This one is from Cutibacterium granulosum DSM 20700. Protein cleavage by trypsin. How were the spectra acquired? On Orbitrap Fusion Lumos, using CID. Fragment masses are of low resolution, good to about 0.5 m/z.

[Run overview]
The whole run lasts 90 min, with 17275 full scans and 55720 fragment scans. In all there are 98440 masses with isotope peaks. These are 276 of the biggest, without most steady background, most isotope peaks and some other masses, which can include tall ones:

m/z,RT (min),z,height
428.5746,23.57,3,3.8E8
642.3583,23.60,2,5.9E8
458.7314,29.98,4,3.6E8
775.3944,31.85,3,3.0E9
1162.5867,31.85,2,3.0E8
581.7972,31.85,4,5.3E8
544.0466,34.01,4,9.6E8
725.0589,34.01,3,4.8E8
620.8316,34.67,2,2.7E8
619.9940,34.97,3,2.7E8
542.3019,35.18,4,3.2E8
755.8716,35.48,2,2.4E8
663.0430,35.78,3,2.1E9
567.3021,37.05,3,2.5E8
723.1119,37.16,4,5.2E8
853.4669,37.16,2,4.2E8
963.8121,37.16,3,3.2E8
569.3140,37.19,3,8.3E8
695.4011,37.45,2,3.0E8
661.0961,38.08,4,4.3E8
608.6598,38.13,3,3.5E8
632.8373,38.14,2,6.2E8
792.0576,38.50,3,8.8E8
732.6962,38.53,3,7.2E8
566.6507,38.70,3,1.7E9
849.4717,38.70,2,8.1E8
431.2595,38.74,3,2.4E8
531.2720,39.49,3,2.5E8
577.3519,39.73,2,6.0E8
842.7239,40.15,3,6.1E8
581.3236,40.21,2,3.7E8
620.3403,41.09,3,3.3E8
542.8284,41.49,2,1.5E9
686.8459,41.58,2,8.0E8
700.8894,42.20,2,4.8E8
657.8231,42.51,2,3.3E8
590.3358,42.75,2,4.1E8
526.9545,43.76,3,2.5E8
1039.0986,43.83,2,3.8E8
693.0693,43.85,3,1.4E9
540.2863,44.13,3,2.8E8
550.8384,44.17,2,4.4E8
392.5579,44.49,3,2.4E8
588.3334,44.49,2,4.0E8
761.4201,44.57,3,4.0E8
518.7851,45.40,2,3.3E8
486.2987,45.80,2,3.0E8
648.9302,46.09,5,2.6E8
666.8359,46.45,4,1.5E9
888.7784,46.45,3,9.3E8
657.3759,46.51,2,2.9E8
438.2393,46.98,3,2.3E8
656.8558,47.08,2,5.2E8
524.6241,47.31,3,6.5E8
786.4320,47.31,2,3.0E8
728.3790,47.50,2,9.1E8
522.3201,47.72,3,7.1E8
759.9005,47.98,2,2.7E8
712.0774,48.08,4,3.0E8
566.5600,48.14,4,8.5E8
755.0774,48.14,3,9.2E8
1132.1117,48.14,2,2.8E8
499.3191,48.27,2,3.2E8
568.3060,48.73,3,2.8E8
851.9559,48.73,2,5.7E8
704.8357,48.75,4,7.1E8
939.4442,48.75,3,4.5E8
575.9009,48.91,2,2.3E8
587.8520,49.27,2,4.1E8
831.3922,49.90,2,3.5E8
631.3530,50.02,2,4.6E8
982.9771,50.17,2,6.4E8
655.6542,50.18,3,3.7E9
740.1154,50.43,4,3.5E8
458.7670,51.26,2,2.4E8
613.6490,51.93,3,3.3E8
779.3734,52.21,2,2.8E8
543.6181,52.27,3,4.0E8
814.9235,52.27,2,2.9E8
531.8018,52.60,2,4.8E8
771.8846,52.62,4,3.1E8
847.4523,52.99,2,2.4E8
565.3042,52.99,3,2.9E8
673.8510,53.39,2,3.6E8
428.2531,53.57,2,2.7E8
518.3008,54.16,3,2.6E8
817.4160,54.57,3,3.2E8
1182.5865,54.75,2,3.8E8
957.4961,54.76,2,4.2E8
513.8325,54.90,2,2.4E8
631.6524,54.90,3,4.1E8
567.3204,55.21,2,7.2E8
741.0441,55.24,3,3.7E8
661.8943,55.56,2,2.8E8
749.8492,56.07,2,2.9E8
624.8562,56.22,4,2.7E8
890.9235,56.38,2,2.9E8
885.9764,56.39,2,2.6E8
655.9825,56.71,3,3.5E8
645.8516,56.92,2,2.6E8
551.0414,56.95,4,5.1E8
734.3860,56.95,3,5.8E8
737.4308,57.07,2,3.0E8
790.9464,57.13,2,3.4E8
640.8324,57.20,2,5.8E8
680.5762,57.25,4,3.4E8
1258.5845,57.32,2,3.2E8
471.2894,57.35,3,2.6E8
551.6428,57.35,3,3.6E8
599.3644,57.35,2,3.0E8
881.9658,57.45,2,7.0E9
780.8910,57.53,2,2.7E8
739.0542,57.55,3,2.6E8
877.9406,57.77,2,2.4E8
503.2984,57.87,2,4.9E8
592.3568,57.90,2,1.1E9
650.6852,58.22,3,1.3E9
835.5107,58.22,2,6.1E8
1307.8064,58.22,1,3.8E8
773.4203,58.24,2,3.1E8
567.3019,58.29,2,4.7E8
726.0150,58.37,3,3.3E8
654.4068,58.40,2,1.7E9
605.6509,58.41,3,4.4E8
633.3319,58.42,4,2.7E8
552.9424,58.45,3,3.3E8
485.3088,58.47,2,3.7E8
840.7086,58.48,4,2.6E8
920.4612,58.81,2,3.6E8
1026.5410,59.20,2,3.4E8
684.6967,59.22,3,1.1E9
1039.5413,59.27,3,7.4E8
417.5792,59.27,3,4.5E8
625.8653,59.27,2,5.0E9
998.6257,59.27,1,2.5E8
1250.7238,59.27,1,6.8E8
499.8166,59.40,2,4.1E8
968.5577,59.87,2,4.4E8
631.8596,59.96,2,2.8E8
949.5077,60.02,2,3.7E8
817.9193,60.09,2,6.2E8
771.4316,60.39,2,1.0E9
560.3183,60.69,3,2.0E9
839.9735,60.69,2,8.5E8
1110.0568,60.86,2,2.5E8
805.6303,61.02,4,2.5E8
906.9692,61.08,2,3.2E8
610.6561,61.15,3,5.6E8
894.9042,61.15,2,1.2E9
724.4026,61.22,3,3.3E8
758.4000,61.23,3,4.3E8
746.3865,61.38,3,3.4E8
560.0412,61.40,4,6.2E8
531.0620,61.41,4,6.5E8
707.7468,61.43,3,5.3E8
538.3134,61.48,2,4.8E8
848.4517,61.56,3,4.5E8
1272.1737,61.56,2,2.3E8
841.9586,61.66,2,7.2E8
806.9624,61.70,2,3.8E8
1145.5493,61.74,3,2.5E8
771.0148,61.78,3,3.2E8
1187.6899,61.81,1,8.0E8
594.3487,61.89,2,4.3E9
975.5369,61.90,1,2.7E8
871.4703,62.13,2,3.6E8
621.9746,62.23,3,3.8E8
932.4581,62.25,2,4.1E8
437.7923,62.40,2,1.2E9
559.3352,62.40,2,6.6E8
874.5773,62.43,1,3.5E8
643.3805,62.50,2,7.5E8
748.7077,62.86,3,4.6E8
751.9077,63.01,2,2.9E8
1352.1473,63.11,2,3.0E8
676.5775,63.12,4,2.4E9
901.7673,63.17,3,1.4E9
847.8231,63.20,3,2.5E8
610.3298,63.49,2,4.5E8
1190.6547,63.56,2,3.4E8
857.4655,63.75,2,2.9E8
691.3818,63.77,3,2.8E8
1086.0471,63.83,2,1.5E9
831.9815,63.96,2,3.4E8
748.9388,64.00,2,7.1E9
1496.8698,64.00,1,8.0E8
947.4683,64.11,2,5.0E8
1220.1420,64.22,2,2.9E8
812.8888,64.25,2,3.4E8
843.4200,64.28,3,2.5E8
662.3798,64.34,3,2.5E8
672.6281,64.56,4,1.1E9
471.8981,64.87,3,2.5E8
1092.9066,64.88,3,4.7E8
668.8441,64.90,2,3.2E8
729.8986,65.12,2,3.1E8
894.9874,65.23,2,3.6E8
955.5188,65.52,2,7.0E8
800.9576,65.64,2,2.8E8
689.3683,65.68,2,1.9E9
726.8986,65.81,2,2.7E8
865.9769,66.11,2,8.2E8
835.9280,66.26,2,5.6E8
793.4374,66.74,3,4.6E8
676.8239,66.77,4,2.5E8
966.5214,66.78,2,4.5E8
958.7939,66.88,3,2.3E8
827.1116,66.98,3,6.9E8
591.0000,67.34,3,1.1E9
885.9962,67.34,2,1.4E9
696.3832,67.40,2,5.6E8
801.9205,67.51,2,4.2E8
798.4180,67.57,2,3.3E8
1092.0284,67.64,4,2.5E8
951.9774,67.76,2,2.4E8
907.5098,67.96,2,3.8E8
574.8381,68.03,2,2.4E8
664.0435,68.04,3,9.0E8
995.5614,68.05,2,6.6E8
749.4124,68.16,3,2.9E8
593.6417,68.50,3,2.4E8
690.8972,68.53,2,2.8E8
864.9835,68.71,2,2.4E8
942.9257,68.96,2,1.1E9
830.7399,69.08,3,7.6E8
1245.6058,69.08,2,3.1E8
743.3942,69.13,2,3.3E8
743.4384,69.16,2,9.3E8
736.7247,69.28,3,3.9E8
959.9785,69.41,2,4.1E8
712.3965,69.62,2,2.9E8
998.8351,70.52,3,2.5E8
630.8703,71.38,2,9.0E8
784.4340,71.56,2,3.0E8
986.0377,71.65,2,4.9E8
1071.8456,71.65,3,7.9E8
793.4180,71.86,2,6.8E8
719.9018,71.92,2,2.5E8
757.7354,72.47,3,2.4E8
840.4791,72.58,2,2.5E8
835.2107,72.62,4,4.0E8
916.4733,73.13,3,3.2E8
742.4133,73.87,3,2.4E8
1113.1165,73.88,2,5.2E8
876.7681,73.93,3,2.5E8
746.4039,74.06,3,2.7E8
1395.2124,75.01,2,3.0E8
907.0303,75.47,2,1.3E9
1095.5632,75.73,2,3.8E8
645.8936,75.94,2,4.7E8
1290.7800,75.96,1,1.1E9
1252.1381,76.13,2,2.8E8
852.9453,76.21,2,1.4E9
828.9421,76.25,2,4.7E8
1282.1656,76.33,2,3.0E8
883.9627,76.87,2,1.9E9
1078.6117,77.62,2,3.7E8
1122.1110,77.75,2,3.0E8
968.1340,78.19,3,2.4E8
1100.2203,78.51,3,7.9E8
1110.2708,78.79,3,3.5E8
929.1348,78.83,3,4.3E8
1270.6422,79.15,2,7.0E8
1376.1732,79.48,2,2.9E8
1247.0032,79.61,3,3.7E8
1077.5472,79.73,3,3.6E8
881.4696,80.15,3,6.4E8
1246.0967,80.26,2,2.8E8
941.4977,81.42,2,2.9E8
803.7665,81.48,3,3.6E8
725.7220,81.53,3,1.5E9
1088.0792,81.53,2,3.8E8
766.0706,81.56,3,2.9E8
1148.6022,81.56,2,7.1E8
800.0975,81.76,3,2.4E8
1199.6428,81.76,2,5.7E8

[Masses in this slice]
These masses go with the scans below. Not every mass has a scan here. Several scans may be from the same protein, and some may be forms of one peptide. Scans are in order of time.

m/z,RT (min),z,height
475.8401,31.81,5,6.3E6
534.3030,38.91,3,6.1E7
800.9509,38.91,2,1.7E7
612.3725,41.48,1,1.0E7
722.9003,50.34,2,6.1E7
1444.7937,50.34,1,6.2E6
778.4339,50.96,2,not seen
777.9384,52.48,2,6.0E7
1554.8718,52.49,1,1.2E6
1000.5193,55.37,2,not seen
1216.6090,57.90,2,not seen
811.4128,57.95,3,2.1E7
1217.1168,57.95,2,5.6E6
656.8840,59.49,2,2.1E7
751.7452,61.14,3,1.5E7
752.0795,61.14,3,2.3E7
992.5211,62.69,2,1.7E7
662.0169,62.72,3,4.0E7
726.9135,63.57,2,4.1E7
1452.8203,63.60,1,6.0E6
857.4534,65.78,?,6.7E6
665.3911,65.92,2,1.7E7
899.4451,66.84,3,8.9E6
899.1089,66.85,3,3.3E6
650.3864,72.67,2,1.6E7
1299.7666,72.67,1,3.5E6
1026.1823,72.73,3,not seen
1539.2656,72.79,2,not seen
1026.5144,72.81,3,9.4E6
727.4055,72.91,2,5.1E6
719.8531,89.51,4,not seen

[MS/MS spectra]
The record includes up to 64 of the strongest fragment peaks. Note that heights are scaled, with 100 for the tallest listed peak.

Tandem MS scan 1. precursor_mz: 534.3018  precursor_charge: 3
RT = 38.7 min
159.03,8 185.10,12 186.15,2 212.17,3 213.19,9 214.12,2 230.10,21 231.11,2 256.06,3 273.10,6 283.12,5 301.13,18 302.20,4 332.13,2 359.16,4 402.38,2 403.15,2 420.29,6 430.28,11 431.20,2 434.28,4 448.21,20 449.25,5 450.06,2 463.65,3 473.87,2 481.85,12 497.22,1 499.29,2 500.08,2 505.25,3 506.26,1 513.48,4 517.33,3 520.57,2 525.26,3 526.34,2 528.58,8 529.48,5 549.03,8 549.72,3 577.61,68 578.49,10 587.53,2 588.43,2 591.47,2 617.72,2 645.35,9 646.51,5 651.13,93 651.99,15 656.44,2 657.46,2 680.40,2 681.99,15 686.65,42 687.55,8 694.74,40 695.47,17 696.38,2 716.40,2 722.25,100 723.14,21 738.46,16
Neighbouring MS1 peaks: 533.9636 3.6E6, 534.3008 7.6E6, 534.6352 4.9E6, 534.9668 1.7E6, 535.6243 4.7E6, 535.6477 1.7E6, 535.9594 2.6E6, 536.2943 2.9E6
Peak assignments:
y14++: 722.25
y12++: 651.13
y11++: 577.61
y13++: 686.65
b3+: 230.10
b5+: 448.21
b4+: 301.13
y14+++: 481.85
b5-H2O+: 430.28
y10++: 549.03
b2+: 159.03
b4-H2O+: 283.12
y9++: 513.48
b3-H2O+: 212.17
b6+: 505.25
b5-H2O+ isotope: 431.20
Candidate sequences:
* SAAAFGAQGVLIPSRR	confident, 99%
Source protein: rRNA methyltransferase (H641_04688, U1GJE2)

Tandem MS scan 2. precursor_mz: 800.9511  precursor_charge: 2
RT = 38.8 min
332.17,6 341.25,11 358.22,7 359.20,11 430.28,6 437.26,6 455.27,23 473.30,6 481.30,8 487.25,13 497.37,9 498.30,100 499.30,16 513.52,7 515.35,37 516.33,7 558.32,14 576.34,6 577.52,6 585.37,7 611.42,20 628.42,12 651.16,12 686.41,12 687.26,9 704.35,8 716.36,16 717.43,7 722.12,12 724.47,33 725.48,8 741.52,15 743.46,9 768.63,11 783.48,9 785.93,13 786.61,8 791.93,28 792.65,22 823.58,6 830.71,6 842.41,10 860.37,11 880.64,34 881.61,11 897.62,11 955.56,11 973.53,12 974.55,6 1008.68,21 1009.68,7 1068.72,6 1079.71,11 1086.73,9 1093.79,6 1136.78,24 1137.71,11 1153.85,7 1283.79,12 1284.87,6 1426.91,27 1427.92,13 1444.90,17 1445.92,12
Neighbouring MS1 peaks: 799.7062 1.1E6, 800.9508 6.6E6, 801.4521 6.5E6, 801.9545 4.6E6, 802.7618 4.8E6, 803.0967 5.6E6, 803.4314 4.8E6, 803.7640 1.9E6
Same neutral mass as scan 1, in a different charge state and at about the same time. Shared peaks include that scan's y9++, y11++, y12++ and y14++.
Peak assignments:
y4-NH3+: 498.30
y4+: 515.35
y8-NH3+: 880.64
y6-NH3+: 724.47
precursor-H2O++: 791.93
b15+: 1426.91
y11-NH3+: 1136.78
y9-NH3+: 1008.68
y5-NH3+: 611.42
y4-NH3+ isotope: 499.30
y6+: 741.52
b7-H2O+: 558.32
b15+ isotope: 1427.92
b6-H2O+: 487.25
y12++: 651.16
y14++: 722.12
b8-H2O+ or y13++: 686.41
b11+: 973.53
y5+: 628.42
y12-NH3+: 1283.79
y8+: 897.62
y11-NH3+ isotope: 1137.71
y10-NH3+: 1079.71
b11-H2O+: 955.56
b10+: 860.37
y8-NH3+ isotope: 881.61
b10-H2O+: 842.41
b12+: 1086.73
y4-H2O+: 497.37
b9-H2O+: 743.46
b8+: 704.35
y6-NH3+ isotope: 725.48
y9-NH3+ isotope: 1009.68
y9++: 513.52
y4+ isotope: 516.33
y11+: 1153.85
b11+ isotope: 974.55
b12-H2O+: 1068.72
y12-NH3+ isotope: 1284.87
b5-H2O+: 430.28
y11++: 577.52
y7-NH3+: 823.58
b7+: 576.34
Candidate sequences:
* SAAAFGAQGVLIPSRR	confident, 99%
Source protein: rRNA methyltransferase (H641_04688, U1GJE2)

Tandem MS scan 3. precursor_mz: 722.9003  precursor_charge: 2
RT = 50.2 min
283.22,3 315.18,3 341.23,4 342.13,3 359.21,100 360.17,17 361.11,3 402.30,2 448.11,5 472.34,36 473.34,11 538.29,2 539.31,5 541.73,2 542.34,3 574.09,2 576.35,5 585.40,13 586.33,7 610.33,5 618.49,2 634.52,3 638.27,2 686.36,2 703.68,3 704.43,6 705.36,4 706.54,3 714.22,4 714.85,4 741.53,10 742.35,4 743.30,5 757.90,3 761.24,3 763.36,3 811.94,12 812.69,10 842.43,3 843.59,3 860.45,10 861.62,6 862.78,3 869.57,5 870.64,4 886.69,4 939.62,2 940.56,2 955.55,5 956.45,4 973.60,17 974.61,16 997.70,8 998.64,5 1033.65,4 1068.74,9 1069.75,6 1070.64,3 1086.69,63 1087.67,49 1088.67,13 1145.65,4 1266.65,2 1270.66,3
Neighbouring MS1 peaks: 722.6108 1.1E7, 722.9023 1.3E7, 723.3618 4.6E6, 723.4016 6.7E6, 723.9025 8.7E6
Compared with scan 2, the neutral mass is about 156.10 Da lighter. Recurring here: that scan's b7+, b8+, b10+, b11+ and b12+. Shifted by that mass: that scan's b15+ to 1270.66 (b14+ here), y4+ to 359.21 (y3+ here), y5+ to 472.34 (y4+ here), y6+ to 585.40 (y5+ here), y8+ to 741.53 (y7+ here).
Peak assignments:
y3+: 359.21
b12+: 1086.69
b12+ isotope: 1087.67
y4+: 472.34
b11+: 973.60
y3+ isotope: 360.17
y5+: 585.40
y4+ isotope: 473.34
b10+: 860.45
y7+: 741.53
b12-H2O+: 1068.74
y10+: 997.70
b10+ isotope: 861.62
b8+: 704.43
y8+: 869.57
b11-H2O+: 955.55
b7+: 576.35
y10+ isotope: 998.64
b11-H2O+ isotope: 956.45
y3-H2O+: 341.23
b8+ isotope: 705.36
y7+ isotope: 742.35
b10-H2O+: 842.43
b14+: 1270.66
b4-H2O+: 283.22
b8-H2O+: 686.36
Candidate sequences:
* SAAAFGAQGVLIPSR	confident, 99%
Source protein: rRNA methyltransferase (H641_04688, U1GJE2)

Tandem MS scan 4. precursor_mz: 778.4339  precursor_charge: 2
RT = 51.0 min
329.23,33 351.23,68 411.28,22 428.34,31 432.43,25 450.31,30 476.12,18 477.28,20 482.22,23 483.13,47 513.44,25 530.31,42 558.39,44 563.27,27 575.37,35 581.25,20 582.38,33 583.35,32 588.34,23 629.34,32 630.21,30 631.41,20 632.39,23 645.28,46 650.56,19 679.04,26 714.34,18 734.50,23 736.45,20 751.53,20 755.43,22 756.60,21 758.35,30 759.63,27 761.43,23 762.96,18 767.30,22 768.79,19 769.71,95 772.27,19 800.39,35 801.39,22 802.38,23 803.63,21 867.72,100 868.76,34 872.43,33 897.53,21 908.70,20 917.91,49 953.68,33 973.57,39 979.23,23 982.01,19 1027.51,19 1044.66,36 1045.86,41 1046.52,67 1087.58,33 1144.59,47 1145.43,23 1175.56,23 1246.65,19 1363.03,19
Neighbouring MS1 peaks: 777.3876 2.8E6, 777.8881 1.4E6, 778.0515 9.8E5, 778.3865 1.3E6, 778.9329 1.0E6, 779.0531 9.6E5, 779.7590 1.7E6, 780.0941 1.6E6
Peak assignments:
precursor-H2O++: 769.71
y6+: 645.28
y5+: 530.31
y9+: 973.57
y10+: 1044.66
y8+: 872.43
y7+: 758.35
y11++: 588.34
y11+: 1175.56
y12+: 1246.65
y10-NH3+: 1027.51
Candidate sequences:
* IPVAMATNLN[Deamidated]QALAK	probable, 90%
* IPVAMATNLNQ[Deamidated]ALAK	unlikely, 5%
Source protein: rRNA methyltransferase (H641_04688, U1GJE2)

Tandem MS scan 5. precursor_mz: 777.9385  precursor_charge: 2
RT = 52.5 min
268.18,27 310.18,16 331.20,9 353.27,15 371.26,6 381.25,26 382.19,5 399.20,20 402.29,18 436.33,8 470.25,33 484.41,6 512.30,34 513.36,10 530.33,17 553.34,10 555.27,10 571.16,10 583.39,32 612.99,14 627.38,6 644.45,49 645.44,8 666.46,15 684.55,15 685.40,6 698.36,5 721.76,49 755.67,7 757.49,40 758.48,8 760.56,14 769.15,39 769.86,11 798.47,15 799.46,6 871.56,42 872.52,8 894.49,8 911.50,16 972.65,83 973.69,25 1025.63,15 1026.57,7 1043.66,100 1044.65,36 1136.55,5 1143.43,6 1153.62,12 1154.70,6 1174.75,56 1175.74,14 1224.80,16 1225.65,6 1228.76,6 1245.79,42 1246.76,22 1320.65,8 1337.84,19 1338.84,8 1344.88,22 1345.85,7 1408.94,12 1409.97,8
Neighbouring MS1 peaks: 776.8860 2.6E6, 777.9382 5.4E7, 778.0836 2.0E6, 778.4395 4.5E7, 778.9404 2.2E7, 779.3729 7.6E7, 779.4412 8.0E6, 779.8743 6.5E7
Peak assignments:
y10+: 1043.66
y9+: 972.65
y11+: 1174.75
y14++: 721.76
y6+: 644.45
y12+: 1245.79
y8+: 871.56
y7+: 757.49
precursor-H2O++: 769.15
y10+ isotope: 1044.65
b5+: 512.30
b6+: 583.39
b4+: 381.25
y9+ isotope: 973.69
y13+: 1344.88
y12+ isotope: 1246.76
b13+: 1337.84
y4+: 402.29
y5+: 530.33
b3+: 310.18
b9+: 911.50
b12+: 1224.80
b10+: 1025.63
b8+: 798.47
a4+: 353.27
b7+: 684.55
b7-H2O+: 666.46
y11+ isotope: 1175.74
b11+: 1153.62
b14+: 1408.94
precursor-NH3++: 769.86
a6+: 555.27
b5+ isotope: 513.36
y3+: 331.20
y8+ isotope: 872.52
y7+ isotope: 758.48
y6+ isotope: 645.44
b14+ isotope: 1409.97
b13-NH3+: 1320.65
b9-NH3+: 894.49
b13+ isotope: 1338.84
y8++: 436.33
y13+ isotope: 1345.85
b11+ isotope: 1154.70
b12+ isotope: 1225.65
y6-NH3+: 627.38
b8+ isotope: 799.46
a5+: 484.41
y12-NH3+: 1228.76
b7+ isotope: 685.40
b4+ isotope: 382.19
b11-NH3+: 1136.55
Candidate sequences:
* IPVAMATNLNQALAK	confident, 99%
Source protein: rRNA methyltransferase (H641_04688, U1GJE2)

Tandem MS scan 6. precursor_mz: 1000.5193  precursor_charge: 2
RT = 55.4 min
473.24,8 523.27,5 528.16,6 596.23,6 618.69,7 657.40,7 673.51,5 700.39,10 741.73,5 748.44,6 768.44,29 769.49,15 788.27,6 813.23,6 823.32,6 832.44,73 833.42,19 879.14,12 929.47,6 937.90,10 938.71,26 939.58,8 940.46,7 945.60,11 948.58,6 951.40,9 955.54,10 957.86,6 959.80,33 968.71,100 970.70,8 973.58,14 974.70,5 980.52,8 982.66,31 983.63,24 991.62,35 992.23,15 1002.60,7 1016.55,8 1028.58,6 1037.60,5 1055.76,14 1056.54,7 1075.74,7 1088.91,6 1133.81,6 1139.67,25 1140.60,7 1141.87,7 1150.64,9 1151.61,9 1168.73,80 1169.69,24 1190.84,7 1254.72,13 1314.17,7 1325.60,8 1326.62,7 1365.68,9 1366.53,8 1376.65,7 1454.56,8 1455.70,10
Peak assignments:
b11+: 1168.73
y7+: 832.44
precursor-H2O++: 991.62
y10+: 1139.67
b11+ isotope: 1169.69
y7+ isotope: 833.42
y11+: 1254.72
y8+: 945.60
b11-H2O+: 1150.64
b9-H2O+: 980.52
y10+ isotope: 1140.60
y9+: 1002.60
b6-H2O+: 657.40
b10-H2O+: 1037.60
Candidate sequences:
* EILTFAADHGIPLM[Oxidation]QATR	probable, 90%
Source protein: rRNA methyltransferase (H641_04688, U1GJE2)

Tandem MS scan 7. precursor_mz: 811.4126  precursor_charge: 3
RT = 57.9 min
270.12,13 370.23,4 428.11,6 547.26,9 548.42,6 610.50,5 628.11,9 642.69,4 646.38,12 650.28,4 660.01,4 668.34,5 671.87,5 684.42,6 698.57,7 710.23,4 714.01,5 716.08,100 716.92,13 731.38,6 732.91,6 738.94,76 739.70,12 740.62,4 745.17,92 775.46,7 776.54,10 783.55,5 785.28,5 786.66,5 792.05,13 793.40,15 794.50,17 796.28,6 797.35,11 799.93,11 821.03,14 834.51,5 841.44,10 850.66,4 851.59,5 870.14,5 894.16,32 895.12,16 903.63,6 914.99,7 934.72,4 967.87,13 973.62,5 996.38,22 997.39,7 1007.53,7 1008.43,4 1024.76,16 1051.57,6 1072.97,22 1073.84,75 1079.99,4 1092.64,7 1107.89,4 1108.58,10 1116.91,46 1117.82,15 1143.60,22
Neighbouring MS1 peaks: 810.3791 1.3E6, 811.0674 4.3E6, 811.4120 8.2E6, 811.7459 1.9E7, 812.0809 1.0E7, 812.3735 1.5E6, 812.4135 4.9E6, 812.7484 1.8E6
Peak assignments:
y21+++: 716.08
y22+++: 745.17
y22-H2O+++: 738.94
y22++: 1116.91
y17++: 894.16
y19++: 996.38
y21++: 1072.97
y20++: 1024.76
b8+: 793.40
y15++: 792.05
b3-H2O+: 270.12
y18++: 967.87
b7+: 646.38
y10-NH3+: 1108.58
y5+: 547.26
y11++ or b7-H2O+: 628.11
b8-H2O+: 775.46
y6+: 684.42
y13++: 714.01
y7+: 785.28
Candidate sequences:
* VTSPGGFFGGVTAENIITHPSTSR	confident, 99%
Source protein: Putative transcriptional regulator with HTH domain (H641_08822, U1EUD6)

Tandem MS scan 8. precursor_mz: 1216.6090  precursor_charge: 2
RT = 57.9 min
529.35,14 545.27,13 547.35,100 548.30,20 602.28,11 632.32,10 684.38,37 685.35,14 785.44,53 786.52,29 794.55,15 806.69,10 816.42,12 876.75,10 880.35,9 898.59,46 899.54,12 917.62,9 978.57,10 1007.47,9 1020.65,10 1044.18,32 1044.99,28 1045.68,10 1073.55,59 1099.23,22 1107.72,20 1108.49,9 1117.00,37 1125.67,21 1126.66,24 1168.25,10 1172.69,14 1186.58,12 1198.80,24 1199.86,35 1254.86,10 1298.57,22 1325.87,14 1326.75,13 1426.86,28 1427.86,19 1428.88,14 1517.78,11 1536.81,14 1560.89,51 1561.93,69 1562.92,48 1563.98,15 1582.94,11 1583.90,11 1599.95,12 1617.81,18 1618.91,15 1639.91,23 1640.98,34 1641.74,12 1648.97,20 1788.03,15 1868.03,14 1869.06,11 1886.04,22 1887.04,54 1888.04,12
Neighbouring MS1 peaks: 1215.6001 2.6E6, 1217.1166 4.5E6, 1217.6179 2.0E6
The same neutral mass as scan 7, in a different charge state and at about the same time. Recurring here: scan 7's y5+, y6+, y7+ and y22++.
Peak assignments:
y5+: 547.35
y7+: 785.44
y8+: 898.59
y22++: 1117.00
y6+: 684.38
y7+ isotope: 786.52
y13+: 1426.86
y16+: 1639.91
b19+: 1886.04
y10+: 1125.67
y5+ isotope: 548.30
y13+ isotope: 1427.86
b19-H2O+: 1868.03
y6+ isotope: 685.35
y12+: 1325.87
y5-H2O+: 529.35
y12+ isotope: 1326.75
y8+ isotope: 899.54
b19-H2O+ isotope: 1869.06
b16-NH3+: 1517.78
y15+ isotope: 1583.90
y15+: 1582.94
a11+: 978.57
Candidate sequences:
* VTSPGGFFGGVTAENIITHPSTSR	probable, 90%
Source protein: Putative transcriptional regulator with HTH domain (H641_08822, U1EUD6)

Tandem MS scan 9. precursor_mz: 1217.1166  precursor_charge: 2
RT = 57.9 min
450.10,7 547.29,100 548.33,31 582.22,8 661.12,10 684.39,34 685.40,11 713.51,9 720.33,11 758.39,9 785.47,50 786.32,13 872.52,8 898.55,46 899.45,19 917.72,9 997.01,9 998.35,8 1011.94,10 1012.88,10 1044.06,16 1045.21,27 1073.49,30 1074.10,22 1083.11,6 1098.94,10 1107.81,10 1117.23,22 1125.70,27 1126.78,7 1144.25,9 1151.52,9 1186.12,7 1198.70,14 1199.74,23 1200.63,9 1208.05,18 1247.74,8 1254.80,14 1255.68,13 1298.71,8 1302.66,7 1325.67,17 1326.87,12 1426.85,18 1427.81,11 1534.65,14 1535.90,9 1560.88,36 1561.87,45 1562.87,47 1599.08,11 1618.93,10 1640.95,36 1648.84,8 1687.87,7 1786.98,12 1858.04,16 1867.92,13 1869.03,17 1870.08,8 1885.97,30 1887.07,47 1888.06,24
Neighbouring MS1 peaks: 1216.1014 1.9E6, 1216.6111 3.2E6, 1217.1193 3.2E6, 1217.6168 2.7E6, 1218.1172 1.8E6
Peak assignments:
y5+: 547.29
y7+: 785.47
y8+: 898.55
y6+: 684.39
y5+ isotope: 548.33
y21++: 1073.49
b19+: 1885.97
y10+: 1125.70
y8+ isotope: 899.45
y13+: 1426.85
y12+: 1325.67
b19-NH3+: 1869.03
a19+: 1858.04
y11+: 1254.80
y11+ isotope: 1255.68
y7+ isotope: 786.32
b19-H2O+: 1867.92
y17+: 1786.98
y6+ isotope: 685.40
y13+ isotope: 1427.81
b19-NH3+ isotope: 1870.08
y10+ isotope: 1126.78
y4+: 450.10
Candidate sequences:
* VTSPGGFFGGVTAENIITHPSTSR as its M+1 isotope	probable, 85%
* VTSPGGFFGGVTAEN[Deamidated]IITHPSTSR	unlikely, 10%
Source protein: Putative transcriptional regulator with HTH domain (H641_08822, U1EUD6)

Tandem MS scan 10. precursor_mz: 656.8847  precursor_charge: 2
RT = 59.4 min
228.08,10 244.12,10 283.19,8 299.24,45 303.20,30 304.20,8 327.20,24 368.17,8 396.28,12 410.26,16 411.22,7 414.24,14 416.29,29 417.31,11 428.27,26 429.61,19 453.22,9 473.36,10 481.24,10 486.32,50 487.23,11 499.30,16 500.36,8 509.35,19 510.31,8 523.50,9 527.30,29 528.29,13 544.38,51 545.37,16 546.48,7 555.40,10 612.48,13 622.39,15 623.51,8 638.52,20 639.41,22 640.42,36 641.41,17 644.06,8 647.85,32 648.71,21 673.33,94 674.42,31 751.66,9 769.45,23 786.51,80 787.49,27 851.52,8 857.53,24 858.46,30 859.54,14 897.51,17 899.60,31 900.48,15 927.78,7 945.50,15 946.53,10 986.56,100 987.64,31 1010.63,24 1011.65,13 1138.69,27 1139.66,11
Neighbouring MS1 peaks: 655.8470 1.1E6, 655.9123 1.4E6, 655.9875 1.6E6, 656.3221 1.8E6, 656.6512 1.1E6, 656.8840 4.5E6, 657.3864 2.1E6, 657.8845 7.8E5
Peak assignments:
y8+: 986.56
y5+: 673.33
y6+: 786.51
y4+: 544.38
a4+: 299.24
b7+: 640.42
precursor-H2O++: 647.85
y8+ isotope: 987.64
y7+: 899.60
y5+ isotope: 674.42
y2+: 303.20
y3+: 416.29
b6+: 527.30
y6+ isotope: 787.49
b11+: 1138.69
b10+: 1010.63
b4+: 327.20
b8+: 769.45
b6-H2O+: 509.35
b9+: 897.51
b7+ isotope: 641.41
y4+ isotope: 545.37
a6+: 499.30
y7+ isotope: 900.48
b7-H2O+: 622.39
b5+: 414.24
b6+ isotope: 528.29
b10+ isotope: 1011.65
b5-H2O+: 396.28
y3+ isotope: 417.31
b11+ isotope: 1139.66
b3+: 228.08
b6-H2O+ isotope: 510.31
b7-H2O+ isotope: 623.51
Candidate sequences:
* IGGVSLLEQLQR	confident, 99%
Source protein: Putative transcriptional regulator with HTH domain (H641_08822, U1EUD6)

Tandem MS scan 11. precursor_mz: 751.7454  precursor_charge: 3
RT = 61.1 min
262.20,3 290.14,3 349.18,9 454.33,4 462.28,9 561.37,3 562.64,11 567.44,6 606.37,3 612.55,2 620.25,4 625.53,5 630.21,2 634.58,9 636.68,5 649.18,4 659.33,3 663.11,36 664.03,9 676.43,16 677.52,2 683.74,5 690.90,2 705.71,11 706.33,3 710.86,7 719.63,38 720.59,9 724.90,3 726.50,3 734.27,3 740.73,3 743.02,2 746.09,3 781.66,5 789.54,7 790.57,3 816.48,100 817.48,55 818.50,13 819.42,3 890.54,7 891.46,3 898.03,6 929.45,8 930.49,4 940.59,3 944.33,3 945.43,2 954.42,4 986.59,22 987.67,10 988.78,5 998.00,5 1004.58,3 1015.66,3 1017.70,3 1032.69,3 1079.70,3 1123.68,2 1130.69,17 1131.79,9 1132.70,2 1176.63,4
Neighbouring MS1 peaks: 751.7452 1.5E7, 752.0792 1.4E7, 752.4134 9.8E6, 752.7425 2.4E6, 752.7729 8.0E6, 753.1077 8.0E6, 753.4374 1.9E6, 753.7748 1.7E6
Peak assignments:
y7+: 816.48
y7+ isotope: 817.48
b13++: 719.63
b12++: 663.11
y9+: 986.59
b10+: 1130.69
y10++: 562.64
b11++: 634.58
b10+ isotope: 1131.79
b9+: 1015.66
y5+: 606.37
b6+: 726.50
y13++: 690.90
y10+: 1123.68
Candidate sequences:
* LREILTFAADHGIPLMQATR	confident, 99%
Source protein: rRNA methyltransferase (H641_04688, U1GJE2)

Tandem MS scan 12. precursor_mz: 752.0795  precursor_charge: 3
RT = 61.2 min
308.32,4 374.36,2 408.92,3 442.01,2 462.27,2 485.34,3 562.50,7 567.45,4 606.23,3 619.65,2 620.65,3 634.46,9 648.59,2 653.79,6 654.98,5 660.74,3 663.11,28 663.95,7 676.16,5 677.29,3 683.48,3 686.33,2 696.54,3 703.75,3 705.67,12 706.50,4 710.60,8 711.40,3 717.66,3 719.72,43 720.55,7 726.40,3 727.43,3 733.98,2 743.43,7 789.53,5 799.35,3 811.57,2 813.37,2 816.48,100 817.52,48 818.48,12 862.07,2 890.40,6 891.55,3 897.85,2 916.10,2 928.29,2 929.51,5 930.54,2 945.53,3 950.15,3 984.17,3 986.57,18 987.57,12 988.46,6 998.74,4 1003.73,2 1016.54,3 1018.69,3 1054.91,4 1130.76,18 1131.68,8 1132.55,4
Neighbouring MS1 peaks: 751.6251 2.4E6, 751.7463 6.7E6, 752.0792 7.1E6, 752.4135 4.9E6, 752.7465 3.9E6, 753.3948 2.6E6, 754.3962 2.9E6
Peak assignments:
y7+: 816.48
y7+ isotope: 817.52
b13++: 719.72
b12++: 663.11
b10+: 1130.76
y9+: 986.57
y9+ isotope: 987.57
b11++: 634.46
b10+ isotope: 1131.68
y10++: 562.50
y8+: 929.51
b6+: 726.40
y5+: 606.23
y8+ isotope: 930.54
Candidate sequences:
* LREILTFAADHGIPLMQATR as its M+1 isotope	confident, 99%
Source protein: rRNA methyltransferase (H641_04688, U1GJE2)

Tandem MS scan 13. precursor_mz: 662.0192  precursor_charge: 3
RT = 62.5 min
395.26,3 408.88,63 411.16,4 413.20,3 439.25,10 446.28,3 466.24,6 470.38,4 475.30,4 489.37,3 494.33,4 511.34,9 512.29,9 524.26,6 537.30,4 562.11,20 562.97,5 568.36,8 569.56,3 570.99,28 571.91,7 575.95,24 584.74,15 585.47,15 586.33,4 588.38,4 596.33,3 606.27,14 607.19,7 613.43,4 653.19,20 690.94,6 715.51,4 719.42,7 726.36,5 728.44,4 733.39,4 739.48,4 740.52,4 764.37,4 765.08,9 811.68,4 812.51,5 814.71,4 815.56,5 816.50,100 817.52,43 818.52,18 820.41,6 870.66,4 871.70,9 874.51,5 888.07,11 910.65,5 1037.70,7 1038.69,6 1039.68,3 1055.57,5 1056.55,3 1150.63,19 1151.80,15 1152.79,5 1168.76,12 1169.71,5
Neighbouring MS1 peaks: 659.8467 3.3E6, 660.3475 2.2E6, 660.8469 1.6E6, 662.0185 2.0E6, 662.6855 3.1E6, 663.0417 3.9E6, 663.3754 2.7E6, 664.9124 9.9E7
Compared with scan 11, this peptide measures about 269.18 Da lighter. Shared peaks include scan 11's y5+, y7+ and y13++. Shifted by that mass, divided by the ion's charge: scan 11's b13++ to 584.74 (b11++ here).
Peak assignments:
y7+: 816.50
y7++: 408.88
y7+ isotope: 817.52
y10++: 562.11
b11-H2O+: 1150.63
b11-H2O+ isotope: 1151.80
b11++: 584.74
y5+: 606.27
b11+: 1168.76
b4-H2O+: 439.25
y16++: 871.70
y6+: 719.42
y5+ isotope: 607.19
y13++: 690.94
b11+ isotope: 1169.71
b10+: 1055.57
b7-H2O+: 728.44
y5-H2O+: 588.38
y4+: 475.30
b10+ isotope: 1056.55
Candidate sequences:
* EILTFAADHGIPLMQATR	confident, 99%
Source protein: rRNA methyltransferase (H641_04688, U1GJE2)

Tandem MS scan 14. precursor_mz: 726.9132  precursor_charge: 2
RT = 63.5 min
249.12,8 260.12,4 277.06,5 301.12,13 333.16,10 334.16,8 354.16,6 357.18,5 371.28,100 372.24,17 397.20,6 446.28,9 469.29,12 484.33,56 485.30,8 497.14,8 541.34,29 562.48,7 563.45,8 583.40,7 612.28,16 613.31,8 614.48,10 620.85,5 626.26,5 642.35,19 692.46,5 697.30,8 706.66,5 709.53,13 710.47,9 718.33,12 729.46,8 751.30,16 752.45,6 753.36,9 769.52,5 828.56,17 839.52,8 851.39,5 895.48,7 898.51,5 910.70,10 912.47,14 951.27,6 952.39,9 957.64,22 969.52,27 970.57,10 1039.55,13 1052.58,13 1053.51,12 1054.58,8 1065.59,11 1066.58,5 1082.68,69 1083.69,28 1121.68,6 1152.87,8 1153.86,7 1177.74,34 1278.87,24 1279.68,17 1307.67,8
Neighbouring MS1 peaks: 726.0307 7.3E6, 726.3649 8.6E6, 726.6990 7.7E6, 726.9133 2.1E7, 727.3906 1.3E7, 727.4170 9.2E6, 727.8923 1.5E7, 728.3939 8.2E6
Peak assignments:
y3+: 371.28
b11+: 1082.68
y4+: 484.33
y5+: 541.34
b11+ isotope: 1083.69
b10+: 969.52
y3+ isotope: 372.24
y6+: 612.28
b9+: 912.47
b3+: 301.12
y10+: 1039.55
b11-NH3+: 1065.59
b10+ isotope: 970.57
b10-NH3+: 952.39
y4+ isotope: 485.30
y8+: 839.52
y6+ isotope: 613.31
b9-NH3+: 895.48
b4-NH3+: 397.20
y3-NH3+: 354.16
b11-NH3+ isotope: 1066.58
Candidate sequences:
* NSVLEALNAGLPVR	confident, 99%
Source protein: rRNA methyltransferase (H641_04688, U1GJE2)

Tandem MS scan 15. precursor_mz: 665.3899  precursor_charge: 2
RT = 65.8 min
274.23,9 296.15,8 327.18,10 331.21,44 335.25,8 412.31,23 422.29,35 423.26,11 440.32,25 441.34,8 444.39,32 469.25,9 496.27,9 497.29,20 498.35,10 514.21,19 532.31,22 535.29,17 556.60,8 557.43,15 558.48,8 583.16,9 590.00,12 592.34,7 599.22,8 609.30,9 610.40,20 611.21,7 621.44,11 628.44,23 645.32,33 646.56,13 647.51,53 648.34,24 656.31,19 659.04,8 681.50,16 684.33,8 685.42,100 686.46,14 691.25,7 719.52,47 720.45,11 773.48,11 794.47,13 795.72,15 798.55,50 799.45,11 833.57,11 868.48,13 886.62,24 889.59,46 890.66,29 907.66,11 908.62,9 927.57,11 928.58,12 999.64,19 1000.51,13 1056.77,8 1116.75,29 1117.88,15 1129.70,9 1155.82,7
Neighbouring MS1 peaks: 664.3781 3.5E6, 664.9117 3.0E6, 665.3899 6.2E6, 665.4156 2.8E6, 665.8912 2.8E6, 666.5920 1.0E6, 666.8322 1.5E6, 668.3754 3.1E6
Peak assignments:
y7+: 685.42
y8+: 798.55
y3+: 331.21
b6+: 645.32
y4+: 444.39
b9+: 886.62
y6+: 628.44
b5+: 532.31
b10+: 999.64
precursor-H2O++: 656.31
b5-H2O+: 514.21
y5+: 557.43
y7+ isotope: 686.46
b10+ isotope: 1000.51
b9-H2O+: 868.48
y8+ isotope: 799.45
b8+: 773.48
y9+: 927.57
y2+ or a3+: 274.23
y11+: 1129.70
b7-H2O+: 684.33
b11+: 1056.77
b12+: 1155.82
Candidate sequences:
* ISTTELGAILGVR	confident, 99%
Source protein: Putative transcriptional regulator with HTH domain (H641_08822, U1EUD6)

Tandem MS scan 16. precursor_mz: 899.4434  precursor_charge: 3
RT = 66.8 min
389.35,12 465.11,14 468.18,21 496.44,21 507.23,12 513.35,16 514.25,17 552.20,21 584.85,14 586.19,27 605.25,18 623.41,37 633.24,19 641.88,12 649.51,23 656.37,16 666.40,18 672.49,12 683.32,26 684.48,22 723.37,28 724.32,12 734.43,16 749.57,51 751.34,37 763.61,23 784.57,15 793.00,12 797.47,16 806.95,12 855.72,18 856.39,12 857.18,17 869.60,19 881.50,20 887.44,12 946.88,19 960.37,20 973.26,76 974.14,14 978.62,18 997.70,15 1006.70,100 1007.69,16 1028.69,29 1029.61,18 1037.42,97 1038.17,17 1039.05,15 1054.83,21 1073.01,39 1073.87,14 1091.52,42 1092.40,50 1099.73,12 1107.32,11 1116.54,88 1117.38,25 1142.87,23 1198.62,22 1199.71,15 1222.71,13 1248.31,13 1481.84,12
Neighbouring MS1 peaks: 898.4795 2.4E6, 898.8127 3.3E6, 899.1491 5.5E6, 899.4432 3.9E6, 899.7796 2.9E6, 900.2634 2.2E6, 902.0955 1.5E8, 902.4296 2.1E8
Peak assignments:
y19++: 1037.42
y21++: 1116.54
y18++: 973.26
y14++: 749.57
y20++: 1073.01
b5+: 623.41
b6+: 751.34
a6+: 723.37
y12++ or y18+++: 649.51
b4+: 552.20
b5-H2O+: 605.25
y8+: 784.57
b3+: 465.11
y11++: 584.85
y22+++: 806.95
y16++: 856.39
Candidate sequences:
* YDWSAQFSN[Deamidated]VSLEEVRPAALDAAR	possible, 60%
* YDWSAQFSNVSLEEVRPAALDAAR as its M+1 isotope	unlikely, 25%
* YDWSAQ[Deamidated]FSNVSLEEVRPAALDAAR	unlikely, 5%
Source protein: Putative transcriptional regulator with HTH domain (H641_08822, U1EUD6)

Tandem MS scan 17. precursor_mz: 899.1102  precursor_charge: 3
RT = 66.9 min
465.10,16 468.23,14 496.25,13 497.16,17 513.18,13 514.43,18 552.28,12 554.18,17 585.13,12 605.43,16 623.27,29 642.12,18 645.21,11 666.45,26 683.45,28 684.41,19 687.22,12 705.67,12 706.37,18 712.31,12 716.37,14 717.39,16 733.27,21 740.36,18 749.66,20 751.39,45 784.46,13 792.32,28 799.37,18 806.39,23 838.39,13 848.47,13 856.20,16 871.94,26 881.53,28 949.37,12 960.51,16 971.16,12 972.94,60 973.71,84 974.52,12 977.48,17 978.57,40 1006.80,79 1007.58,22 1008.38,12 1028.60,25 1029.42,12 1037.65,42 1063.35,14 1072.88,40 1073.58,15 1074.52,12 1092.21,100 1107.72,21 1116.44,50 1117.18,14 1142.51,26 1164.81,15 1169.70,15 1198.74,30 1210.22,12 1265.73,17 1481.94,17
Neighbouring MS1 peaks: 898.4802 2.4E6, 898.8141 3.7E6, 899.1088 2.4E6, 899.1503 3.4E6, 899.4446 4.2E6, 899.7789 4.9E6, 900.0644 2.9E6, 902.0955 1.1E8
Peak assignments:
y18++: 972.94
y21++: 1116.44
b6+: 751.39
y20++: 1072.88
b10+: 1198.74
b5+: 623.27
b6-H2O+: 733.27
y14++: 749.66
y15++: 799.37
y13++: 706.37
b3+: 465.10
y16++: 856.20
y8+: 784.46
y11++: 585.13
b4+: 552.28
Candidate sequences:
* YDWSAQFSNVSLEEVRPAALDAAR	probable, 90%
Source protein: Putative transcriptional regulator with HTH domain (H641_08822, U1EUD6)

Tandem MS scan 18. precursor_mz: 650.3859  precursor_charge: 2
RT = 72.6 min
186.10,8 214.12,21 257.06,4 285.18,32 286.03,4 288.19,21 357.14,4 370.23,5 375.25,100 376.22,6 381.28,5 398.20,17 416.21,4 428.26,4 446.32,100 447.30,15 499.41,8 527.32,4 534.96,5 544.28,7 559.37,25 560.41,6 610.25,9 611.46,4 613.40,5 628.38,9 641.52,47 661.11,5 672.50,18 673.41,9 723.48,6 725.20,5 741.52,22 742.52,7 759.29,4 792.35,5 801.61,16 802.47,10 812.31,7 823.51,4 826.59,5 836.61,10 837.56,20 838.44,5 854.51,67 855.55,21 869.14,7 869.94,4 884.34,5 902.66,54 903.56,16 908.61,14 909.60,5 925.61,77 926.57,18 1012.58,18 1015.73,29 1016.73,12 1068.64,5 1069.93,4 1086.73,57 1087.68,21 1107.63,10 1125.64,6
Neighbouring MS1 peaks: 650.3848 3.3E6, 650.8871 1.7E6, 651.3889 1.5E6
Peak assignments:
y4+: 446.32
y3+: 375.25
b9+: 925.61
b8+: 854.51
y10+: 1086.73
y8+: 902.66
precursor-H2O++: 641.52
b3+: 285.18
y9+: 1015.73
y5+: 559.37
b7+: 741.52
y2+: 288.19
y10+ isotope: 1087.68
b2+: 214.12
b8+ isotope: 855.55
b8-NH3+: 837.56
y6+: 672.50
b10+: 1012.58
b9+ isotope: 926.57
b4+: 398.20
y8+ isotope: 903.56
y7+: 801.61
y4+ isotope: 447.30
b9-NH3+: 908.61
y9+ isotope: 1016.73
y7+ isotope: 802.47
b11-H2O+: 1107.63
b8-H2O+: 836.61
y6+ isotope: 673.41
b6+: 628.38
a2+: 186.10
b5+: 499.41
b7+ isotope: 742.52
y3+ isotope: 376.22
y5+ isotope: 560.41
b7-H2O+: 723.48
b11+: 1125.64
a8+: 826.59
b8-NH3+ isotope: 838.44
b9-NH3+ isotope: 909.60
a4+: 370.23
y10-H2O+: 1068.64
b4-NH3+: 381.28
y4-H2O+: 428.26
Candidate sequences:
* NVALTELLASLR	confident, 99%
Source protein: Putative transcriptional regulator with HTH domain (H641_08822, U1EUD6)

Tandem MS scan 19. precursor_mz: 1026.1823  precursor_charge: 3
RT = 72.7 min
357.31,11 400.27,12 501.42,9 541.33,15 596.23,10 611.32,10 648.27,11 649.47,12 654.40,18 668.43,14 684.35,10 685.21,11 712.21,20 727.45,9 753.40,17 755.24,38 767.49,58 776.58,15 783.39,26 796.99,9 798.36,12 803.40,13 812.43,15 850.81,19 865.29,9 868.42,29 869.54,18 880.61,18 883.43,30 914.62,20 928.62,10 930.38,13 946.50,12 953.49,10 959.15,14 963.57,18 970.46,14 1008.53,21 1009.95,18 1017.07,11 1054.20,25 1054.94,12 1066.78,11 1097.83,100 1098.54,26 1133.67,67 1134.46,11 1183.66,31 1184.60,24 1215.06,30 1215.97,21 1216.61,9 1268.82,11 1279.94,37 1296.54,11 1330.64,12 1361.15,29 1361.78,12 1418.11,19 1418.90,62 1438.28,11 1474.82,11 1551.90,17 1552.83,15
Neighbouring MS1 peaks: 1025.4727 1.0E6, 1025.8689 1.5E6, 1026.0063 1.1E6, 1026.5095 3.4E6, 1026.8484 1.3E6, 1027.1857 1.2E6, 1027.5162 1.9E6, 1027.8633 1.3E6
Peak assignments:
y23++: 1097.83
y16++: 755.24
b7+: 883.43
y25++: 1215.06
y27++: 1361.15
y22++: 1054.20
y10+: 1008.53
y28++: 1418.11
b6+: 812.43
b8+: 970.46
b5+: 649.47
b3+ or y3-H2O+: 357.31
b8-NH3+: 953.49
b7-H2O+: 865.29
Candidate sequences:
* LQDYEYASADDLIAAGAEATHGGLVVALDK	possible, 60%
Source protein: rRNA methyltransferase (H641_04688, U1GJE2), if the peptide is right

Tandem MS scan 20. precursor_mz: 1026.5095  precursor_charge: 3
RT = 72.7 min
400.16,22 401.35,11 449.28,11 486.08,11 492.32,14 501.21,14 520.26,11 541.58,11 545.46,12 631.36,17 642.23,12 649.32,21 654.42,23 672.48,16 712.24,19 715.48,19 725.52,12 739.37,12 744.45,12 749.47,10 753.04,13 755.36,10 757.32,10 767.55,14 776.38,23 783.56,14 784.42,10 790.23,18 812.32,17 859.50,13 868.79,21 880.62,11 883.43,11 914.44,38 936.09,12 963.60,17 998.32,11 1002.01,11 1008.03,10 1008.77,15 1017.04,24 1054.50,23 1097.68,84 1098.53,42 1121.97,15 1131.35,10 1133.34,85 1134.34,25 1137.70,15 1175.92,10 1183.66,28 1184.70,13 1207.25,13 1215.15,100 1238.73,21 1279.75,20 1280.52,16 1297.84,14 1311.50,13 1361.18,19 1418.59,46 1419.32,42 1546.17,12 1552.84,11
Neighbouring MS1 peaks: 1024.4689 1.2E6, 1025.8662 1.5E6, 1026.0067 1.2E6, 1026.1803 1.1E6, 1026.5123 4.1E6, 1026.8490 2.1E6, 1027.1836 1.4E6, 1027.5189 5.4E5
Peak assignments:
y24++: 1133.34
y23++: 1097.68
y28++: 1418.59
y22++: 1054.50
b5+: 649.32
b6+: 812.32
b5-H2O+: 631.36
y10+: 1008.77
y5+: 545.46
b4+: 520.26
b7+: 883.43
y7+: 757.32
Candidate sequences:
* LQDYEYASADDLIAAGAEATHGGLVVALDK as its M+1 isotope	probable, 90%
Source protein: rRNA methyltransferase (H641_04688, U1GJE2)

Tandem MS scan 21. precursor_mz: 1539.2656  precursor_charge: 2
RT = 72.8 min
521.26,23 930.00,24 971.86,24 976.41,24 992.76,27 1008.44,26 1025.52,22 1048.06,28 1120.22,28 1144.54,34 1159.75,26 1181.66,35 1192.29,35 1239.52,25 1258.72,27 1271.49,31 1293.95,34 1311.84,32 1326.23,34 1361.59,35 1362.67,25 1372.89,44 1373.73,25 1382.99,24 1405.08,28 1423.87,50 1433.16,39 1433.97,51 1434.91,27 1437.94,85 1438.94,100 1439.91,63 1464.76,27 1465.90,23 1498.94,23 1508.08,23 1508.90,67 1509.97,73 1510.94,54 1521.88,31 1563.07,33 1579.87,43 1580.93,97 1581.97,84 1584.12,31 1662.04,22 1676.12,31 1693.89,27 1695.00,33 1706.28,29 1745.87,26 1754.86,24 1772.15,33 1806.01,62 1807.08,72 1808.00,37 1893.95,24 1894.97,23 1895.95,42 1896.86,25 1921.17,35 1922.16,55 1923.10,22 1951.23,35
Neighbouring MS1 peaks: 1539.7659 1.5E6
Peak assignments:
y15+: 1437.94
y16+ isotope: 1509.97
y19+ isotope: 1807.08
y16+: 1508.90
y19+: 1806.01
y17+: 1579.87
y20+: 1921.17
b11+: 1271.49
y10+: 1008.44
Candidate sequences:
* LQDYEYASADDLIAAGAEATHGGLVVALDK as its M+1 isotope	probable, 90%
Source protein: rRNA methyltransferase (H641_04688, U1GJE2)

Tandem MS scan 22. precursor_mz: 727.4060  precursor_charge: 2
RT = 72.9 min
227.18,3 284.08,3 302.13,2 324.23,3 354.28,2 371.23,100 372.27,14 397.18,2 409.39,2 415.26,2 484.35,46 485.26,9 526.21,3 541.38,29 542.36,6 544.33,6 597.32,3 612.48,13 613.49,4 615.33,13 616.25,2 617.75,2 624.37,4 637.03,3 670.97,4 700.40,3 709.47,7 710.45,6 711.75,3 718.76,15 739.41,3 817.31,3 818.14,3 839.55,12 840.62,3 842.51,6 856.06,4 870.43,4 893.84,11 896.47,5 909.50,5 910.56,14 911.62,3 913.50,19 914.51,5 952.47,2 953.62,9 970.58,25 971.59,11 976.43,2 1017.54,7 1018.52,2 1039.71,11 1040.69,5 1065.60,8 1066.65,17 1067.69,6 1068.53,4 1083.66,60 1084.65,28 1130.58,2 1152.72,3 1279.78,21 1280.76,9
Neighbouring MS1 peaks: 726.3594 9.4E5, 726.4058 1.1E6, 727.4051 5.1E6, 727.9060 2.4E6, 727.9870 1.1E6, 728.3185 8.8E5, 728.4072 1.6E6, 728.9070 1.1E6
Relative to scan 14, this peptide measures about 0.99 Da heavier. Recurring here: that scan's y3+, y4+, y5+, y6+, y8+ and y10+.
Peak assignments:
y3+: 371.23
b11+: 1083.66
y4+: 484.35
y5+: 541.38
b11+ isotope: 1084.65
b10+: 970.58
b13+: 1279.78
b9+: 913.50
b11-NH3+: 1066.65
precursor-H2O++: 718.76
y9+: 910.56
y3+ isotope: 372.27
y6+: 612.48
b6+: 615.33
y8+: 839.55
y10+: 1039.71
b10+ isotope: 971.59
b13+ isotope: 1280.76
y4+ isotope: 485.26
b10-NH3+: 953.62
b11-H2O+: 1065.60
y7-NH3+: 709.47
b8+: 842.51
b11-NH3+ isotope: 1067.69
y5+ isotope: 542.36
b5+: 544.33
b9+ isotope: 914.51
y10+ isotope: 1040.69
b9-NH3+: 896.47
y6+ isotope: 613.49
y9+ isotope: 911.62
b6-H2O+: 597.32
y8+ isotope: 840.62
b3-H2O+: 284.08
b5-H2O+: 526.21
y11+: 1152.72
a7+: 700.40
b10-H2O+: 952.47
b3+: 302.13
b4+: 415.26
b4-H2O+: 397.18
b6+ isotope: 616.25
y3-NH3+: 354.28
Candidate sequences:
* N[Deamidated]SVLEALNAGLPVR	confident, 98%
Source protein: rRNA methyltransferase (H641_04688, U1GJE2)

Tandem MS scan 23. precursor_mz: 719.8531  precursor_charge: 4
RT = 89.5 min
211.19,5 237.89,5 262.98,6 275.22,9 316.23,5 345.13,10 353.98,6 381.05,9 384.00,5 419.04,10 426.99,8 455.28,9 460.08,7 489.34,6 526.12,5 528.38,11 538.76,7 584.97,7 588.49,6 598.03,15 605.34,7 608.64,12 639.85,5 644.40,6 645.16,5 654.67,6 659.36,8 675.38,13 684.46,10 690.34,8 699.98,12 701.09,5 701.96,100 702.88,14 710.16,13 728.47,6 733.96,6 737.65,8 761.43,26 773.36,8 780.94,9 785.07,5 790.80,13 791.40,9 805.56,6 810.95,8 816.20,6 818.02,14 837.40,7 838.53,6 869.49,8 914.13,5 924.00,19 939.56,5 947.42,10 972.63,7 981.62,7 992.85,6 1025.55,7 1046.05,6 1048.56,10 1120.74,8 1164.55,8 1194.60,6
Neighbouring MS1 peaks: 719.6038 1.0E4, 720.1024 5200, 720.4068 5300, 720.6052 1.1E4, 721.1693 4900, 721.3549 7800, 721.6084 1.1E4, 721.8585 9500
Peak assignments: nothing assigned
Candidate sequences: none found

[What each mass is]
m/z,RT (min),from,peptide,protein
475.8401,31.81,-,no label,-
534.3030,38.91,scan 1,SAAAFGAQGVLIPSRR,rRNA methyltransferase (U1GJE2)
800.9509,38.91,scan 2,SAAAFGAQGVLIPSRR,rRNA methyltransferase (U1GJE2)
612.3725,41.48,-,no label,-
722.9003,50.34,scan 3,SAAAFGAQGVLIPSR,rRNA methyltransferase (U1GJE2)
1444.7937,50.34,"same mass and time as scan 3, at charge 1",SAAAFGAQGVLIPSR,rRNA methyltransferase (U1GJE2)
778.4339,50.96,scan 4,IPVAMATNLN[Deamidated]QALAK (site uncertain),rRNA methyltransferase (U1GJE2)
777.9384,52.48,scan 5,IPVAMATNLNQALAK,rRNA methyltransferase (U1GJE2)
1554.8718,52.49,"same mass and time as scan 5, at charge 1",IPVAMATNLNQALAK,rRNA methyltransferase (U1GJE2)
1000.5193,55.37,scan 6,EILTFAADHGIPLM[Oxidation]QATR,rRNA methyltransferase (U1GJE2)
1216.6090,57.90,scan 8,VTSPGGFFGGVTAENIITHPSTSR,Putative transcriptional regulator with HTH domain (U1EUD6)
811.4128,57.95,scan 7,VTSPGGFFGGVTAENIITHPSTSR,Putative transcriptional regulator with HTH domain (U1EUD6)
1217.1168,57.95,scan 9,VTSPGGFFGGVTAENIITHPSTSR as its M+1 isotope,Putative transcriptional regulator with HTH domain (U1EUD6)
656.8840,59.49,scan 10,IGGVSLLEQLQR,Putative transcriptional regulator with HTH domain (U1EUD6)
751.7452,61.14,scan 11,LREILTFAADHGIPLMQATR,rRNA methyltransferase (U1GJE2)
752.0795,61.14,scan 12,LREILTFAADHGIPLMQATR as its M+1 isotope,rRNA methyltransferase (U1GJE2)
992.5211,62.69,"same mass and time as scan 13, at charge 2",EILTFAADHGIPLMQATR,rRNA methyltransferase (U1GJE2)
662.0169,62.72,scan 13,EILTFAADHGIPLMQATR,rRNA methyltransferase (U1GJE2)
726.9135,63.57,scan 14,NSVLEALNAGLPVR,rRNA methyltransferase (U1GJE2)
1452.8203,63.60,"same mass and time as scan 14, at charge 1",NSVLEALNAGLPVR,rRNA methyltransferase (U1GJE2)
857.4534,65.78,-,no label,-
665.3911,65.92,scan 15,ISTTELGAILGVR,Putative transcriptional regulator with HTH domain (U1EUD6)
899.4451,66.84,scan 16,YDWSAQFSN[Deamidated]VSLEEVRPAALDAAR (uncertain),Putative transcriptional regulator with HTH domain (U1EUD6)
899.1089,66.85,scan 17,YDWSAQFSNVSLEEVRPAALDAAR,Putative transcriptional regulator with HTH domain (U1EUD6)
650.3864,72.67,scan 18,NVALTELLASLR,Putative transcriptional regulator with HTH domain (U1EUD6)
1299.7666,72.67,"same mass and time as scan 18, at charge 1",NVALTELLASLR,Putative transcriptional regulator with HTH domain (U1EUD6)
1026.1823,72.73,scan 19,LQDYEYASADDLIAAGAEATHGGLVVALDK (uncertain),"rRNA methyltransferase (U1GJE2), if the peptide is right"
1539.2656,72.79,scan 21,LQDYEYASADDLIAAGAEATHGGLVVALDK as its M+1 isotope,rRNA methyltransferase (U1GJE2)
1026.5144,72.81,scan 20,LQDYEYASADDLIAAGAEATHGGLVVALDK as its M+1 isotope,rRNA methyltransferase (U1GJE2)
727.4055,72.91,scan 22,N[Deamidated]SVLEALNAGLPVR,rRNA methyltransferase (U1GJE2)
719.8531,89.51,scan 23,no label,-

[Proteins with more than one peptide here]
- Scans 1, 2, 3, 4, 5, 6, 11, 12, 13, 14, 20, 21 and 22: 7 peptides of rRNA methyltransferase (H641_04688, U1GJE2). These scans cover residues 76-89, 103-122, 141-170, 183-198 and 217-231 of its 314 residues. Scan 19 may belong here too.
- Scans 7, 8, 9, 10, 15, 16, 17 and 18: 5 peptides of Putative transcriptional regulator with HTH domain (H641_08822, U1EUD6). These scans cover residues 171-194, 263-274, 335-370 and 536-548 of its 587 residues.